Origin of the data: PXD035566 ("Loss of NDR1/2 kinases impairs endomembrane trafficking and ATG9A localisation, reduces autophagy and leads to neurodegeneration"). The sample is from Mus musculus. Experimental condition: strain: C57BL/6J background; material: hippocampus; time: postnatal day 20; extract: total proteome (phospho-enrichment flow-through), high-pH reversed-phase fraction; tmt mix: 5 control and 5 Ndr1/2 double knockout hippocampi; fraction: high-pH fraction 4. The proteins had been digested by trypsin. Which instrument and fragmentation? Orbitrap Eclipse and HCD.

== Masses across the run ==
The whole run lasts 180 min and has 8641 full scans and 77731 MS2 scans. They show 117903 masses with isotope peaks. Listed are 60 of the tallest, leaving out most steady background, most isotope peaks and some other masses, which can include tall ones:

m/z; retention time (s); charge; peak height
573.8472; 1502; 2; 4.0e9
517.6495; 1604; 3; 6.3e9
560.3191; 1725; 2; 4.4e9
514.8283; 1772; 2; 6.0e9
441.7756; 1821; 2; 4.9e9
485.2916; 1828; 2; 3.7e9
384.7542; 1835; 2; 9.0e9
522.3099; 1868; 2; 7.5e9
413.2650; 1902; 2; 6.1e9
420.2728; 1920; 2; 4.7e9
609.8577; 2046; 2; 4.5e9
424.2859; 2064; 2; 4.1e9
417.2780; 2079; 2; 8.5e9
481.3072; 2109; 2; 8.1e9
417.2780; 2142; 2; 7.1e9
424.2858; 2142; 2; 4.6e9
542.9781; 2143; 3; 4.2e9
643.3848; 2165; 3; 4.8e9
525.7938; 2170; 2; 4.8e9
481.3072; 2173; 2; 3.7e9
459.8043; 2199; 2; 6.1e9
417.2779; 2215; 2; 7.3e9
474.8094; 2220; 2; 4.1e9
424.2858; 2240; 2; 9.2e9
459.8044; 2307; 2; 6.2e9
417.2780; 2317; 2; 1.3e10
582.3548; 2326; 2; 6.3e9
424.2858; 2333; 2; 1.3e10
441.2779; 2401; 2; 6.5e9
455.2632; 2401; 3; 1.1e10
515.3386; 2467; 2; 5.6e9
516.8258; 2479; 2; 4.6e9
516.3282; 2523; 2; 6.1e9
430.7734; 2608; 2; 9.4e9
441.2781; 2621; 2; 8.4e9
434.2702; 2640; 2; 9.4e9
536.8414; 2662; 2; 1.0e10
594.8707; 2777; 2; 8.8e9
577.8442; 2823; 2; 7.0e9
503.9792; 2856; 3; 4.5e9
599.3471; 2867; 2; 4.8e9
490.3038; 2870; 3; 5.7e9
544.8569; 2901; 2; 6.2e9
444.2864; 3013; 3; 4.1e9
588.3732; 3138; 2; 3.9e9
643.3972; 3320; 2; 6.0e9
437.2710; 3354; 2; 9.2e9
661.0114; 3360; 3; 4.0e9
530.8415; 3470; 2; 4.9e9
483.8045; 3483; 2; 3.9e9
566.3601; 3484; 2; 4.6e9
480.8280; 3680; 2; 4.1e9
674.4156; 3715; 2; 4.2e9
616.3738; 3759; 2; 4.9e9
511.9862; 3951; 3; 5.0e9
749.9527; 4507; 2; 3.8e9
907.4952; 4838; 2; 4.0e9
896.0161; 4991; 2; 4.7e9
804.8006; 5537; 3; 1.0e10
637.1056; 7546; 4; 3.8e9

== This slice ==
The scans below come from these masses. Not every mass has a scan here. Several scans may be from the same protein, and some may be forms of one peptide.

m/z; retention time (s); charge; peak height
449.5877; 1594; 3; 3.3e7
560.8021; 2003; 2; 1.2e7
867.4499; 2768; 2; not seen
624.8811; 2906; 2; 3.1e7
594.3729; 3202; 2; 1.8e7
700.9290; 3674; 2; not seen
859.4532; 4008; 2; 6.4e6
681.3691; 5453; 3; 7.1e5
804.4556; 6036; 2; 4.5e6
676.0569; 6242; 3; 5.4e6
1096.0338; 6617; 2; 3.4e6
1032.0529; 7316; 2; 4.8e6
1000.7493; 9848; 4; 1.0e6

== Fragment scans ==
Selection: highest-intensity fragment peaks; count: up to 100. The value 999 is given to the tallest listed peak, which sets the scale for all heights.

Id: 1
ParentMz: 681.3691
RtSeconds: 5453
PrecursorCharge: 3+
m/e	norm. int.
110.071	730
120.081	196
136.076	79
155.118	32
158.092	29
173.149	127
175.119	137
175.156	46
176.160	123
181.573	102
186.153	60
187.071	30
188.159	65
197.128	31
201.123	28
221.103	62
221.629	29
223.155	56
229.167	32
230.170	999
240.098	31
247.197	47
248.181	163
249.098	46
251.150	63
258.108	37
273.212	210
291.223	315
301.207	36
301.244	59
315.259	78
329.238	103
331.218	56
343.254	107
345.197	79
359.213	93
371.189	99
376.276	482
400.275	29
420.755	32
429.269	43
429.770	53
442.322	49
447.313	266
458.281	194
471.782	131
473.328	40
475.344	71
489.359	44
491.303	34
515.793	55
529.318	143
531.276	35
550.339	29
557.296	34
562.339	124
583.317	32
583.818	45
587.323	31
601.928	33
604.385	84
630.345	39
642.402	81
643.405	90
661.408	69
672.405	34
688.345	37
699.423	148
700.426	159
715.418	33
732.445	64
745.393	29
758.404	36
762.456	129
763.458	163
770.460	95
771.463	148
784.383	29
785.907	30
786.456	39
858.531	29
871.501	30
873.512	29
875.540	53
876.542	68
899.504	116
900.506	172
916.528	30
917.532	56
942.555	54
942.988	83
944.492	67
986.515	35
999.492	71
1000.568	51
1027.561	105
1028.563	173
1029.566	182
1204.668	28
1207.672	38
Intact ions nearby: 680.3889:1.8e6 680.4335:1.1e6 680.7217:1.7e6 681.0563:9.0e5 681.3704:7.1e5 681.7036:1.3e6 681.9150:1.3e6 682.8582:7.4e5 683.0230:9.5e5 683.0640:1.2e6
Top candidate: [TMT6plex]-EIGSERDFFQEVK[TMT6plex]
Estimated confidence: 0.90
Source protein: Thioredoxin domain-containing protein 9 (Txndc9, Q9CQ79)
Fragment ions: y1 376.276, y2 475.344, y3 604.385, y4 732.445, y11^2+ 785.907, b1 359.213, b3 529.318, b5 745.393, b11^2+ 784.383, y4-17 715.418, b7-17 999.492, a1 331.218, immonium F 120.081, intact tag 230.170
Another precursor seems to contribute: [TMT6plex]-LDALGAEQHLTVDAK[TMT6plex] [z=3] - y2 447.313, b2 458.281, y3 562.339, b4 642.402, y4 661.408, b5 699.423, y5 762.456, b6 770.460, y6 875.540, b7 899.504, b8 1027.561

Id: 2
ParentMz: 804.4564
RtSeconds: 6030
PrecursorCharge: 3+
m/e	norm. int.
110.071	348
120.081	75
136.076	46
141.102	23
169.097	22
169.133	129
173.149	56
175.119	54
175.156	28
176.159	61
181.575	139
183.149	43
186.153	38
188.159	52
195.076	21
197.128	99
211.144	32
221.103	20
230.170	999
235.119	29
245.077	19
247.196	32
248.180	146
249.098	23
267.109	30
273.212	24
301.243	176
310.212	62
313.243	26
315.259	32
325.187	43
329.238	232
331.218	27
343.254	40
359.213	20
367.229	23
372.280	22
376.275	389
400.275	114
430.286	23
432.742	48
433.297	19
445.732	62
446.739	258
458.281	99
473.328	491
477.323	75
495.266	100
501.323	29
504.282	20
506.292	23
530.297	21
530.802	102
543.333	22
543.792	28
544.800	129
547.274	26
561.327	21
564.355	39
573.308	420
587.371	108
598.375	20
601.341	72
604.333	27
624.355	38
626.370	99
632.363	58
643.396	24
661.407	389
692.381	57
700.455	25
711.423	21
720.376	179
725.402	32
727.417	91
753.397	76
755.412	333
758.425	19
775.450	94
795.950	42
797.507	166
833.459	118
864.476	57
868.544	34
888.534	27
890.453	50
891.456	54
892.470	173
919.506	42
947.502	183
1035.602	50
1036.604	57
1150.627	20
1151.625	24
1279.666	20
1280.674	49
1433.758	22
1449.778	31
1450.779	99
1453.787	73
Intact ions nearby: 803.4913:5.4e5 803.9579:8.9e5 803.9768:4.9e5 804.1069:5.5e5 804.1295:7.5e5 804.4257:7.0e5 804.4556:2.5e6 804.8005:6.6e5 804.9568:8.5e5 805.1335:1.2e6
Top candidate: unassigned
Some peaks fit a peptide that may have been co-isolated: [TMT6plex]-VEDFLNPSTK[TMT6plex] [z=2] - y1 376.275, b2 458.281, y2 477.323, y3 564.355, b3 573.308, y4 661.407, b4 720.376, y5 775.450, b5 833.459, y6 888.534, b6 947.502, y7 1035.602, y8 1150.627, y9 1279.666

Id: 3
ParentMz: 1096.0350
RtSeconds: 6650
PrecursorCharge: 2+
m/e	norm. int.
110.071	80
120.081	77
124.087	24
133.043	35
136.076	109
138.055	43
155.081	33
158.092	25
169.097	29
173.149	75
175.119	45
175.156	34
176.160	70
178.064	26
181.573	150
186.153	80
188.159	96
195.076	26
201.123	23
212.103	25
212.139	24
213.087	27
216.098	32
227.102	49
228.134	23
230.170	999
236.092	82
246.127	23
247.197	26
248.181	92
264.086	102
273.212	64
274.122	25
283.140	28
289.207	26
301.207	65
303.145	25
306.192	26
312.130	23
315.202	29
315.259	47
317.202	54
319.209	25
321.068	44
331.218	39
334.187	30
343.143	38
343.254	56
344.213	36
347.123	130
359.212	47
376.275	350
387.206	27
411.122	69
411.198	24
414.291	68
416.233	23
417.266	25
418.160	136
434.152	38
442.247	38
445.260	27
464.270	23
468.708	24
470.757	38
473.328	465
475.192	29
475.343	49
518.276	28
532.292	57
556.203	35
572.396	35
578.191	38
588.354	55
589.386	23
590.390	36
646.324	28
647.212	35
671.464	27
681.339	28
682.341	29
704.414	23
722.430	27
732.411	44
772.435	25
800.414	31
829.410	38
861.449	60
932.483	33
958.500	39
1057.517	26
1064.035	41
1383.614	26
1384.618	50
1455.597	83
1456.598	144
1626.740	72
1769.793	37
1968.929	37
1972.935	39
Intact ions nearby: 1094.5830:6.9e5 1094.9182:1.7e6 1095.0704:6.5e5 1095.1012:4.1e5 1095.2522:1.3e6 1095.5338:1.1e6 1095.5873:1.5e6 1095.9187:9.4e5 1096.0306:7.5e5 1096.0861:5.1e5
Top candidate: unknown

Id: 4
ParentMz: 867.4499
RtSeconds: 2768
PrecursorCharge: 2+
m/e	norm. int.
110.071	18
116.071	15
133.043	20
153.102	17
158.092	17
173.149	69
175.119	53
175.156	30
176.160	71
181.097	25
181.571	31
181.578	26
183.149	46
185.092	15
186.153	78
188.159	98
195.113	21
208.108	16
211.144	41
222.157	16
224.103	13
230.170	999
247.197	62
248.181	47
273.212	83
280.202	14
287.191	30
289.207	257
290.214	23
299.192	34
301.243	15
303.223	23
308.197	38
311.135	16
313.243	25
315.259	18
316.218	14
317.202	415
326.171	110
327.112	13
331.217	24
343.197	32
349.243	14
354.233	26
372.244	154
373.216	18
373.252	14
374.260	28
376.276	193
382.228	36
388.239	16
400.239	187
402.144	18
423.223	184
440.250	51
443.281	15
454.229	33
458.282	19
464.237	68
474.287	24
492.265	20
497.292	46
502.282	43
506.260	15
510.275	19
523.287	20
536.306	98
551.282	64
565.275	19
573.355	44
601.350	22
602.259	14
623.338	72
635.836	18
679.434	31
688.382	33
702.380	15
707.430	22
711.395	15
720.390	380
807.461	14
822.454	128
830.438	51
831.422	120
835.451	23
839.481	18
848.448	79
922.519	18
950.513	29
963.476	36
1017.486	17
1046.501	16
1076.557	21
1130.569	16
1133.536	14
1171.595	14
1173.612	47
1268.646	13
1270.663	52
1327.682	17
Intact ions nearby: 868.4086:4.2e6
Top candidate: [TMT6plex]-SM[Oxidation]PPLDQPSC[Carbamidomethyl]K[TMT6plex]
Estimated confidence: 0.99
Source protein: Endophilin-A2 (Sh3gl1, Q62419)
Fragment ions: y1 376.276, y2 536.306, y3 623.338, y4 720.390, y5 848.448, y6 963.476, y7 1076.557, y8 1173.612, y9 1270.663, y9^2+ 635.836, b1 317.202, b2 464.237, y4-18 702.380, y5-18 830.438, y5-17 831.422, b2-64 400.239, b3-64 497.292, b5-64 707.430, b6-64 822.454, b7-64 950.513, a1 289.207, prec-64^2+ 835.451, int PPL 308.197, int PLD 326.171, int PPLD 423.223, int PLDQ 454.229, int PPLDQ 551.282, immonium C(cam) 133.043, intact tag 230.170

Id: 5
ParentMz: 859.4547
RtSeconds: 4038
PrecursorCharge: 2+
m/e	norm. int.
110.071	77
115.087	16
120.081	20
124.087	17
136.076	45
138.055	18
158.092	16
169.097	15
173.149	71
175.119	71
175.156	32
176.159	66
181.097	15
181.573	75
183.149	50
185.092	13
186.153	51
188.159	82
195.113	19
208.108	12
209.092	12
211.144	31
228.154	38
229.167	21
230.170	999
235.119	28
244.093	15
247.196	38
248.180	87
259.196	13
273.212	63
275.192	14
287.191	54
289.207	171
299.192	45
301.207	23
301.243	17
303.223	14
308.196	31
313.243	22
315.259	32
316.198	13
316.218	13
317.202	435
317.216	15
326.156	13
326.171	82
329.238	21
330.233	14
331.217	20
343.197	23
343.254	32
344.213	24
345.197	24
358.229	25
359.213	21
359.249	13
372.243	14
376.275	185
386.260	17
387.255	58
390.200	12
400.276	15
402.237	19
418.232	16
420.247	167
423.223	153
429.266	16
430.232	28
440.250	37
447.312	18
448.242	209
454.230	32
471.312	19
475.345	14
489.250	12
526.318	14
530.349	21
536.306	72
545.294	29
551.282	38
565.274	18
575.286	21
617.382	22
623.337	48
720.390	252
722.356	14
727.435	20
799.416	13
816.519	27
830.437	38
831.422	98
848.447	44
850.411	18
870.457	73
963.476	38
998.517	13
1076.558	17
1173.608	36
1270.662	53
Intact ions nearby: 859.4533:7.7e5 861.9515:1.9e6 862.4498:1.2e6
Compared with scan 4, this peptide measures about 15.99 Da lighter. The peaks in common include that scan's y2, y3, y4, y5, y6, y7, y8 and y9. Moved by the same mass: that scan's b2 to 448.242.
Top candidate: [TMT6plex]-SMPPLDQPSC[Carbamidomethyl]K[TMT6plex]
Estimated confidence: 0.99
Source protein: Endophilin-A2 (Sh3gl1, Q62419)
Fragment ions: y1 376.275, y2 536.306, y3 623.337, y4 720.390, y5 848.447, y6 963.476, y7 1076.558, y8 1173.608, y9 1270.662, b1 317.202, b2 448.242, b3 545.294, b6 870.457, b7 998.517, y1-17 359.249, y5-18 830.437, y5-17 831.422, b2-18 430.232, a1 289.207, a2 420.247, int PPL 308.196, int PLD 326.171, int PPLD 423.223, int PLDQ 454.230, int PPLDQ 551.282, intact tag 230.170

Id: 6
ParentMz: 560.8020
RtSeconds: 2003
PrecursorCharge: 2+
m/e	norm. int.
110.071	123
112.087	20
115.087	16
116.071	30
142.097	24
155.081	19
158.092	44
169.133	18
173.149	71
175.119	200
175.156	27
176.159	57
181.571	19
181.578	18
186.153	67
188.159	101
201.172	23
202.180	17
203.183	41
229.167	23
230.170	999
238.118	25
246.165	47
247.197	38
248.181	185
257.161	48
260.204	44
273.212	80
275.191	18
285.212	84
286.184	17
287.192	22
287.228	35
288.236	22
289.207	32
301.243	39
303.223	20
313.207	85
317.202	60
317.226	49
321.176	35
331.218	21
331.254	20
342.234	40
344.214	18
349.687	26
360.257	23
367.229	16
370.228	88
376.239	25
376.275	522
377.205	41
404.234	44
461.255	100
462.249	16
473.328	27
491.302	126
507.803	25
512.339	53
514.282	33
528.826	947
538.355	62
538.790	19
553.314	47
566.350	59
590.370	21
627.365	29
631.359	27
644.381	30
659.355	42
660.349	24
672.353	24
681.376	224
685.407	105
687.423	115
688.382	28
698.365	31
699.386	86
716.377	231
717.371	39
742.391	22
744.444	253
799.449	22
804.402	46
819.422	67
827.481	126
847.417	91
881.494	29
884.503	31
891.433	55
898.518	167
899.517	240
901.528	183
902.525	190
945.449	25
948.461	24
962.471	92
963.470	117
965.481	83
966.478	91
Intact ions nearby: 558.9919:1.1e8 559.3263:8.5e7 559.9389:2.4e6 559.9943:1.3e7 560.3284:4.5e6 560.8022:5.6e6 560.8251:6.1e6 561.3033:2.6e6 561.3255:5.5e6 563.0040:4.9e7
Top candidate: [TMT6plex]-SSGPTGMVR
Estimated confidence: 0.90
Source protein: APC membrane recruitment protein 2 (Amer2, Q8CCJ4)
Fragment ions: y1 175.119, y4 462.249, y6 660.349, y7 717.371, y8 804.402, b1 317.202, b2 404.234, b3 461.255, b5 659.355, b6 716.377, b7 847.417, y1-17 158.092, y2-17 257.161, b6-18 698.365, a1 289.207, a2 376.239, a5 631.359, a6 688.382, a7 819.422, immonium R-17 112.087, intact tag 230.170

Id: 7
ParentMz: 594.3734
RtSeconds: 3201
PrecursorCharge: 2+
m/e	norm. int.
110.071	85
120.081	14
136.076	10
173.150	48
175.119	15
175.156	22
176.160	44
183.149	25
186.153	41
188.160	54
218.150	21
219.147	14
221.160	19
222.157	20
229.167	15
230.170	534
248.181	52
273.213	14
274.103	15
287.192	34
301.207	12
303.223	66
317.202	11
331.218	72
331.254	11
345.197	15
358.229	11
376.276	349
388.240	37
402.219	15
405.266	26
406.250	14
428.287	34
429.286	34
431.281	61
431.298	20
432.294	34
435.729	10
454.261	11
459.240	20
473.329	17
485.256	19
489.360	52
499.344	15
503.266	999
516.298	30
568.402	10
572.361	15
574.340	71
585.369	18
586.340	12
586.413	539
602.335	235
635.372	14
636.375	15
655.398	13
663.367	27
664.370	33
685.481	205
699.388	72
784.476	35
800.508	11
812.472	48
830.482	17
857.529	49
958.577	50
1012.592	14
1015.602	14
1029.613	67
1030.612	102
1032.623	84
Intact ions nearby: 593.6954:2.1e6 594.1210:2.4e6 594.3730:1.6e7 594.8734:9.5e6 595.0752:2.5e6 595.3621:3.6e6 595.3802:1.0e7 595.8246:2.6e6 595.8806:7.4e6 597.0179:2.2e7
Top candidate: [TMT6plex]-TGDVPIK[TMT6plex]
Estimated confidence: 0.99
Source protein: APC membrane recruitment protein 2 (Amer2, Q8CCJ4)
Fragment ions: y1 376.276, y2 489.360, y3 586.413, y4 685.481, y5 800.508, y6 857.529, b1 331.218, b2 388.240, b3 503.266, b4 602.335, b5 699.388, b6 812.472, y3-18 568.402, b3-18 485.256, a1 303.223, a4 574.340, a6 784.476, prec-18^2+ 585.369, intact tag 230.170

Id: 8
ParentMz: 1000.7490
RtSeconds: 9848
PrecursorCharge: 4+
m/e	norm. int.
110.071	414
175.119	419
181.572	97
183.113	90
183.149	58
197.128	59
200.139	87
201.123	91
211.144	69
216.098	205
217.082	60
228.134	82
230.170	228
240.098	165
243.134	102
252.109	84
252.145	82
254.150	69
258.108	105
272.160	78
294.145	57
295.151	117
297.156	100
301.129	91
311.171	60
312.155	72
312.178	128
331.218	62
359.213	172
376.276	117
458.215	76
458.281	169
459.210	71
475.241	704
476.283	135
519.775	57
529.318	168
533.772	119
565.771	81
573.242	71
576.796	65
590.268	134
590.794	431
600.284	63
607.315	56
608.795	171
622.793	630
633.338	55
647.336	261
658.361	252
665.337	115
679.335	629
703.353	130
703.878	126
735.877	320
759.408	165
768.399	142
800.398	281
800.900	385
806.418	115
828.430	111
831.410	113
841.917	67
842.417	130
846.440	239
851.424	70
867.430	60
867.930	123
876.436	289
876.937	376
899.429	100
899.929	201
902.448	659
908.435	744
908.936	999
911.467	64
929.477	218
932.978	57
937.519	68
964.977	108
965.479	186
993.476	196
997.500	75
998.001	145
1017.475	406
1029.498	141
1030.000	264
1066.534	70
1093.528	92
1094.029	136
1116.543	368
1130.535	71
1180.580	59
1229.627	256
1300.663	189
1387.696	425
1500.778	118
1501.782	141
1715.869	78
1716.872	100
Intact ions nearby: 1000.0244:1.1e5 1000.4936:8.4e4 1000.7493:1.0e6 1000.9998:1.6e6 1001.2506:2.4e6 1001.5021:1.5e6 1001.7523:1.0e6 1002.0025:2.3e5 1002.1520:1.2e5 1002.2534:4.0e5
Top candidate: [TMT6plex]-EVAETSM[Oxidation]HNLLETDIEQVSQLSALVDAQLDYHR
Estimated confidence: 0.99
Source protein: Endophilin-A2 (Sh3gl1, Q62419)
Fragment ions: y1 175.119, y2 312.178, y3 475.241, y4 590.268, y5 703.353, y6 831.410, y7 902.448, y8 1017.475, y9 1116.543, y10 1229.627, y11 1300.663, y12 1387.696, y13 1500.778, y15 1715.869, b1 359.213, b2 458.281, b3 529.318, b4 658.361, b5 759.408, b6 846.440, b7 993.476, b8 1130.535, b8^2+ 565.771, b9^2+ 622.793, b10^2+ 679.335, b11^2+ 735.877, b12^2+ 800.398, b14^2+ 908.435, b15^2+ 964.977, b16^2+ 1029.498, b17^2+ 1093.528, y2-17 295.151, y3-17 458.215, y4-17 573.242, b6-18 828.430, b7-64 929.477, b8-64 1066.534, b9-64 1180.580, b13-18^2+ 841.917, b14-18^2+ 899.429, b14-17^2+ 899.929, a1 331.218, a7 965.479, int LS-18 183.113, int NL-28 200.139, int LS 201.123, int SQ 216.098, int TD 217.082, int NL 228.134, int EQ-18 240.098, int LE 243.134, int HN 252.109, int LSA-18 254.150, int EQ 258.108, int LSA 272.160, int YH 301.129, int LETD 459.210, immonium H 110.071, intact tag 230.170, b12^2+ 13C 800.900, b13-18^2+ 13C 842.417, b14^2+ 13C 908.936, b16^2+ 13C 1030.000, b17^2+ 13C 1094.029, y13 13C 1501.782, y15 13C 1716.872

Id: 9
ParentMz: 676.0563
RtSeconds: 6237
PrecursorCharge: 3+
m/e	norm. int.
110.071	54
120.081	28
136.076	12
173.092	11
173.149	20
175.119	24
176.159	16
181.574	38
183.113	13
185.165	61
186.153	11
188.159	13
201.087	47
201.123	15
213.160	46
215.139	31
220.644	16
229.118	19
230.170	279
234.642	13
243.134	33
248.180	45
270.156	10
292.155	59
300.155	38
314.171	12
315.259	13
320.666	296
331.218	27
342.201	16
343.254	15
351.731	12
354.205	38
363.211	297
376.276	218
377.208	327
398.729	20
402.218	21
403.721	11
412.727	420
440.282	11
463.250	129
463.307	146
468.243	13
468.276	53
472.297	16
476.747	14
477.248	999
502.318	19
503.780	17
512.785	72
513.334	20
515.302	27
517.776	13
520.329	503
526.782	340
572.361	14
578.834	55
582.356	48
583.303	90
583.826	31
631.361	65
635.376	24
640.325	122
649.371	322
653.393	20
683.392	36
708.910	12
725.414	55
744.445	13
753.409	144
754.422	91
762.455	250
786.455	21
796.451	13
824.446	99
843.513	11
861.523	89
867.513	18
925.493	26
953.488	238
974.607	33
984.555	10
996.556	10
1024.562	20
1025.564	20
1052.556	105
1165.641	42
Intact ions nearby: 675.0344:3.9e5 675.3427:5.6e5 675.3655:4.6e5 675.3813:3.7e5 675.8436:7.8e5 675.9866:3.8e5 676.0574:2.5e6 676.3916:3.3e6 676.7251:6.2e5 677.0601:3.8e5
Top candidate: [TMT6plex]-THDGLAEVLVLEGSK[TMT6plex]
Estimated confidence: 0.99
Source protein: APC membrane recruitment protein 2 (Amer2, Q8CCJ4)
Fragment ions: y1 376.276, y2 463.307, y3 520.329, y4 649.371, y5 762.455, y6 861.523, y7 974.607, b1 331.218, b2 468.276, b2^2+ 234.642, b3 583.303, b3^2+ 292.155, b4 640.325, b4^2+ 320.666, b5 753.409, b5^2+ 377.208, b6 824.446, b6^2+ 412.727, b7 953.488, b7^2+ 477.248, b8 1052.556, b8^2+ 526.782, b9 1165.641, y3-18 502.318, y4-18 631.361, y5-18 744.445, y6-18 843.513, b6-18^2+ 403.721, b7-18^2+ 468.243, b8-18^2+ 517.776, a2 440.282, a5 725.414, a6 796.451, a7 925.493, a8 1024.562, int AE-28 173.092, int VL-28 185.165, int AE 201.087, int EV-28 201.123, int VL 213.160, int LE-28 215.139, int EV 229.118, int LE 243.134, int AEV 300.155, int LAE 314.171, int EVL 342.201, immonium H 110.071, intact tag 230.170, a8 13C 1025.564

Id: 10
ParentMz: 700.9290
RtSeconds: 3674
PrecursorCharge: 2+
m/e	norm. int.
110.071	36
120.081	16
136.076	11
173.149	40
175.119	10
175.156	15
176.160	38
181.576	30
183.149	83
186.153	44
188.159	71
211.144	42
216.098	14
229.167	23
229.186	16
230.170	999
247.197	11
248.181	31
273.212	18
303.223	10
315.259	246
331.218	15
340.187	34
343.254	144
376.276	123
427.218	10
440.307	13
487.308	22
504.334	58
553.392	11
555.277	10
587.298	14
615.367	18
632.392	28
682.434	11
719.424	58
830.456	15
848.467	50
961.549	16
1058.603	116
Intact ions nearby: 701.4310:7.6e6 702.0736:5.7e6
Top candidate: [TMT6plex]-IPIESQQK[TMT6plex]
Estimated confidence: 0.99
Source protein: APC membrane recruitment protein 2 (Amer2, Q8CCJ4)
Fragment ions: y1 376.276, y2 504.334, y3 632.392, y4 719.424, y5 848.467, y6 961.549, y7 1058.603, b1 343.254, b2 440.307, b3 553.392, b4 682.434, y2-17 487.308, y3-17 615.367, y5-18 830.456, a1 315.259, int PIE 340.187, int PIES 427.218, int PIESQ 555.277, intact tag 230.170

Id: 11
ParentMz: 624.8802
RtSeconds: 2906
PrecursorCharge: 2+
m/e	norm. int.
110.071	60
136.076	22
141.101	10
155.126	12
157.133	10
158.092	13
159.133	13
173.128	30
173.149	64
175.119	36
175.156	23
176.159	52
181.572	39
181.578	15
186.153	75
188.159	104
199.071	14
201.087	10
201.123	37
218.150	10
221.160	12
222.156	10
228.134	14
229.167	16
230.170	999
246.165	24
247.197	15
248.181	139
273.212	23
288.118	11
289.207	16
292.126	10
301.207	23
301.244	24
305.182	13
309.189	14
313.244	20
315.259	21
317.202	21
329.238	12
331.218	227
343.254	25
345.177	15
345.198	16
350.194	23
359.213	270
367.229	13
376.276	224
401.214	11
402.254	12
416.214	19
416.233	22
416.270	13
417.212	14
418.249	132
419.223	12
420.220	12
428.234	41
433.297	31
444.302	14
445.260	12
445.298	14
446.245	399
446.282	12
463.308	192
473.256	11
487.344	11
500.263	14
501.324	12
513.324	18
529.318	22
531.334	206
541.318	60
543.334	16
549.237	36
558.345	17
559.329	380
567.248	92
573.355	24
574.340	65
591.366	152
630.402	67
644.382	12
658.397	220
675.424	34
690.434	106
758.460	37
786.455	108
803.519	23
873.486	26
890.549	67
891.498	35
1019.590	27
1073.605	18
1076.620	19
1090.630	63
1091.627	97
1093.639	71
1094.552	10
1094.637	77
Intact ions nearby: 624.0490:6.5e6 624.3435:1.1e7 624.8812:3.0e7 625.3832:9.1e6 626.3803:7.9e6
Top candidate: [TMT6plex]-ESLVQSK[TMT6plex]
Estimated confidence: 0.99
Source protein: Protein FAM210B, mitochondrial (Fam210b, Q9D8B6)
Fragment ions: y1 376.276, y2 463.308, y3 591.366, y4 690.434, y5 803.519, y6 890.549, b1 359.213, b2 446.245, b3 559.329, b4 658.397, b5 786.455, b6 873.486, y2-18 445.298, y2-17 446.282, y3-18 573.355, y3-17 574.340, b2-18 428.234, b3-18 541.318, a1 331.218, a2 418.249, a3 531.334, a4 630.402, a5 758.460, int SL-28 173.128, int SL 201.123, int VQ 228.134, intact tag 230.170

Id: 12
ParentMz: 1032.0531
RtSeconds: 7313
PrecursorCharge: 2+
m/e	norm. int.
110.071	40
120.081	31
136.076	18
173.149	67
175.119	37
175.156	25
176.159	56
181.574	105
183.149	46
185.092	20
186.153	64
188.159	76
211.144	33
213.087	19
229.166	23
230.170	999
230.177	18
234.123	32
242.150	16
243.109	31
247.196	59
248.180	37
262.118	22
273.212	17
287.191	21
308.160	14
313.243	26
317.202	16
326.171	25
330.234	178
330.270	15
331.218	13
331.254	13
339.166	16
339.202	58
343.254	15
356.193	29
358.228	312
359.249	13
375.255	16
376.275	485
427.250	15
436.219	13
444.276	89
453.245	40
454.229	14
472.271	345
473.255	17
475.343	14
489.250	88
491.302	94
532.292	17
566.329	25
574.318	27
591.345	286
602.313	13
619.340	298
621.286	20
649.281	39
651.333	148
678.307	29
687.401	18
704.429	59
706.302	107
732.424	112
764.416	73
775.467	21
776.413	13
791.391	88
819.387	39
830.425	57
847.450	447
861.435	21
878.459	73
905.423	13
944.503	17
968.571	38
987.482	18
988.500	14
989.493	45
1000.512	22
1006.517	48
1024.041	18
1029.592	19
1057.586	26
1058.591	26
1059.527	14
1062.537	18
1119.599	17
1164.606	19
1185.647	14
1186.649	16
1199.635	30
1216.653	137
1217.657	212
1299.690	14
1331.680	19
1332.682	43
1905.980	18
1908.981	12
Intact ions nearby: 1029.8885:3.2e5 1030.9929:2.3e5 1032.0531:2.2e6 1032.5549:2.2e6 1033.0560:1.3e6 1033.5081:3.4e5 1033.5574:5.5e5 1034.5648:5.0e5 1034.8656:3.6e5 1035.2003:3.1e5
Top candidate: [TMT6plex]-QNFIDPLQNLC[Carbamidomethyl]DK[TMT6plex]
Estimated confidence: 0.99
Source protein: Endophilin-A2 (Sh3gl1, Q62419)
Fragment ions: y1 376.275, y2 491.302, y3 651.333, y4 764.416, y5 878.459, y6 1006.517, y7 1119.599, y8 1216.653, y9 1331.680, b1 358.228, b2 472.271, b3 619.340, b4 732.424, b5 847.450, b6 944.503, b7 1057.586, b8 1185.647, b9 1299.690, y1-17 359.249, y5-17 861.435, y6-18 988.500, y6-17 989.493, y8-17 1199.635, b3-17 602.313, b5-17 830.425, a1 330.234, a2 444.276, a3 591.345, a4 704.429, a7 1029.592, int PL-28 183.149, int DP-28 185.092, int PL 211.144, int DP 213.087, int NF-28 234.123, int LQ 242.150, int QN 243.109, int NF 262.118, int IDP 326.171, int PLQ 339.202, int LQN 356.193, int PLQN 453.245, int DPLQ 454.229, int PLQNL 566.329, immonium F 120.081, intact tag 230.170, b7 13C 1058.591, b8 13C 1186.649

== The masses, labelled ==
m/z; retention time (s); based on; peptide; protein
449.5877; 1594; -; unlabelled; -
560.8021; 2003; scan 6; [TMT6plex]-SSGPTGMVR; Amer2
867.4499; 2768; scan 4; [TMT6plex]-SM[Oxidation]PPLDQPSC[Carbamidomethyl]K[TMT6plex]; Sh3gl1
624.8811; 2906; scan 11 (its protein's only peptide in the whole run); [TMT6plex]-ESLVQSK[TMT6plex]; Fam210b (rests on one peptide)
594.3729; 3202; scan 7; [TMT6plex]-TGDVPIK[TMT6plex]; Amer2
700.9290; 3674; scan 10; [TMT6plex]-IPIESQQK[TMT6plex]; Amer2
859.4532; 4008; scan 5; [TMT6plex]-SMPPLDQPSC[Carbamidomethyl]K[TMT6plex]; Sh3gl1
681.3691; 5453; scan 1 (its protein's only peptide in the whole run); [TMT6plex]-EIGSERDFFQEVK[TMT6plex]; Txndc9 (rests on one peptide)
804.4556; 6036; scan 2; unlabelled; -
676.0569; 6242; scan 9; [TMT6plex]-THDGLAEVLVLEGSK[TMT6plex]; Amer2
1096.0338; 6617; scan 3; unlabelled; -
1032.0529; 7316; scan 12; [TMT6plex]-QNFIDPLQNLC[Carbamidomethyl]DK[TMT6plex]; Sh3gl1
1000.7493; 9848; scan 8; [TMT6plex]-EVAETSM[Oxidation]HNLLETDIEQVSQLSALVDAQLDYHR; Sh3gl1

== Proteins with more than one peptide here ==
- Scans 4, 5, 8 and 12: 3 peptides of Endophilin-A2 (Sh3gl1, Q62419). These scans cover residues 137-149, 195-227 and 302-312 of its 368 residues.
- Scans 6, 7, 9 and 10: 4 peptides of APC membrane recruitment protein 2 (Amer2, Q8CCJ4). These scans cover residues 89-97, 100-114, 323-329 and 497-504 of its 672 residues.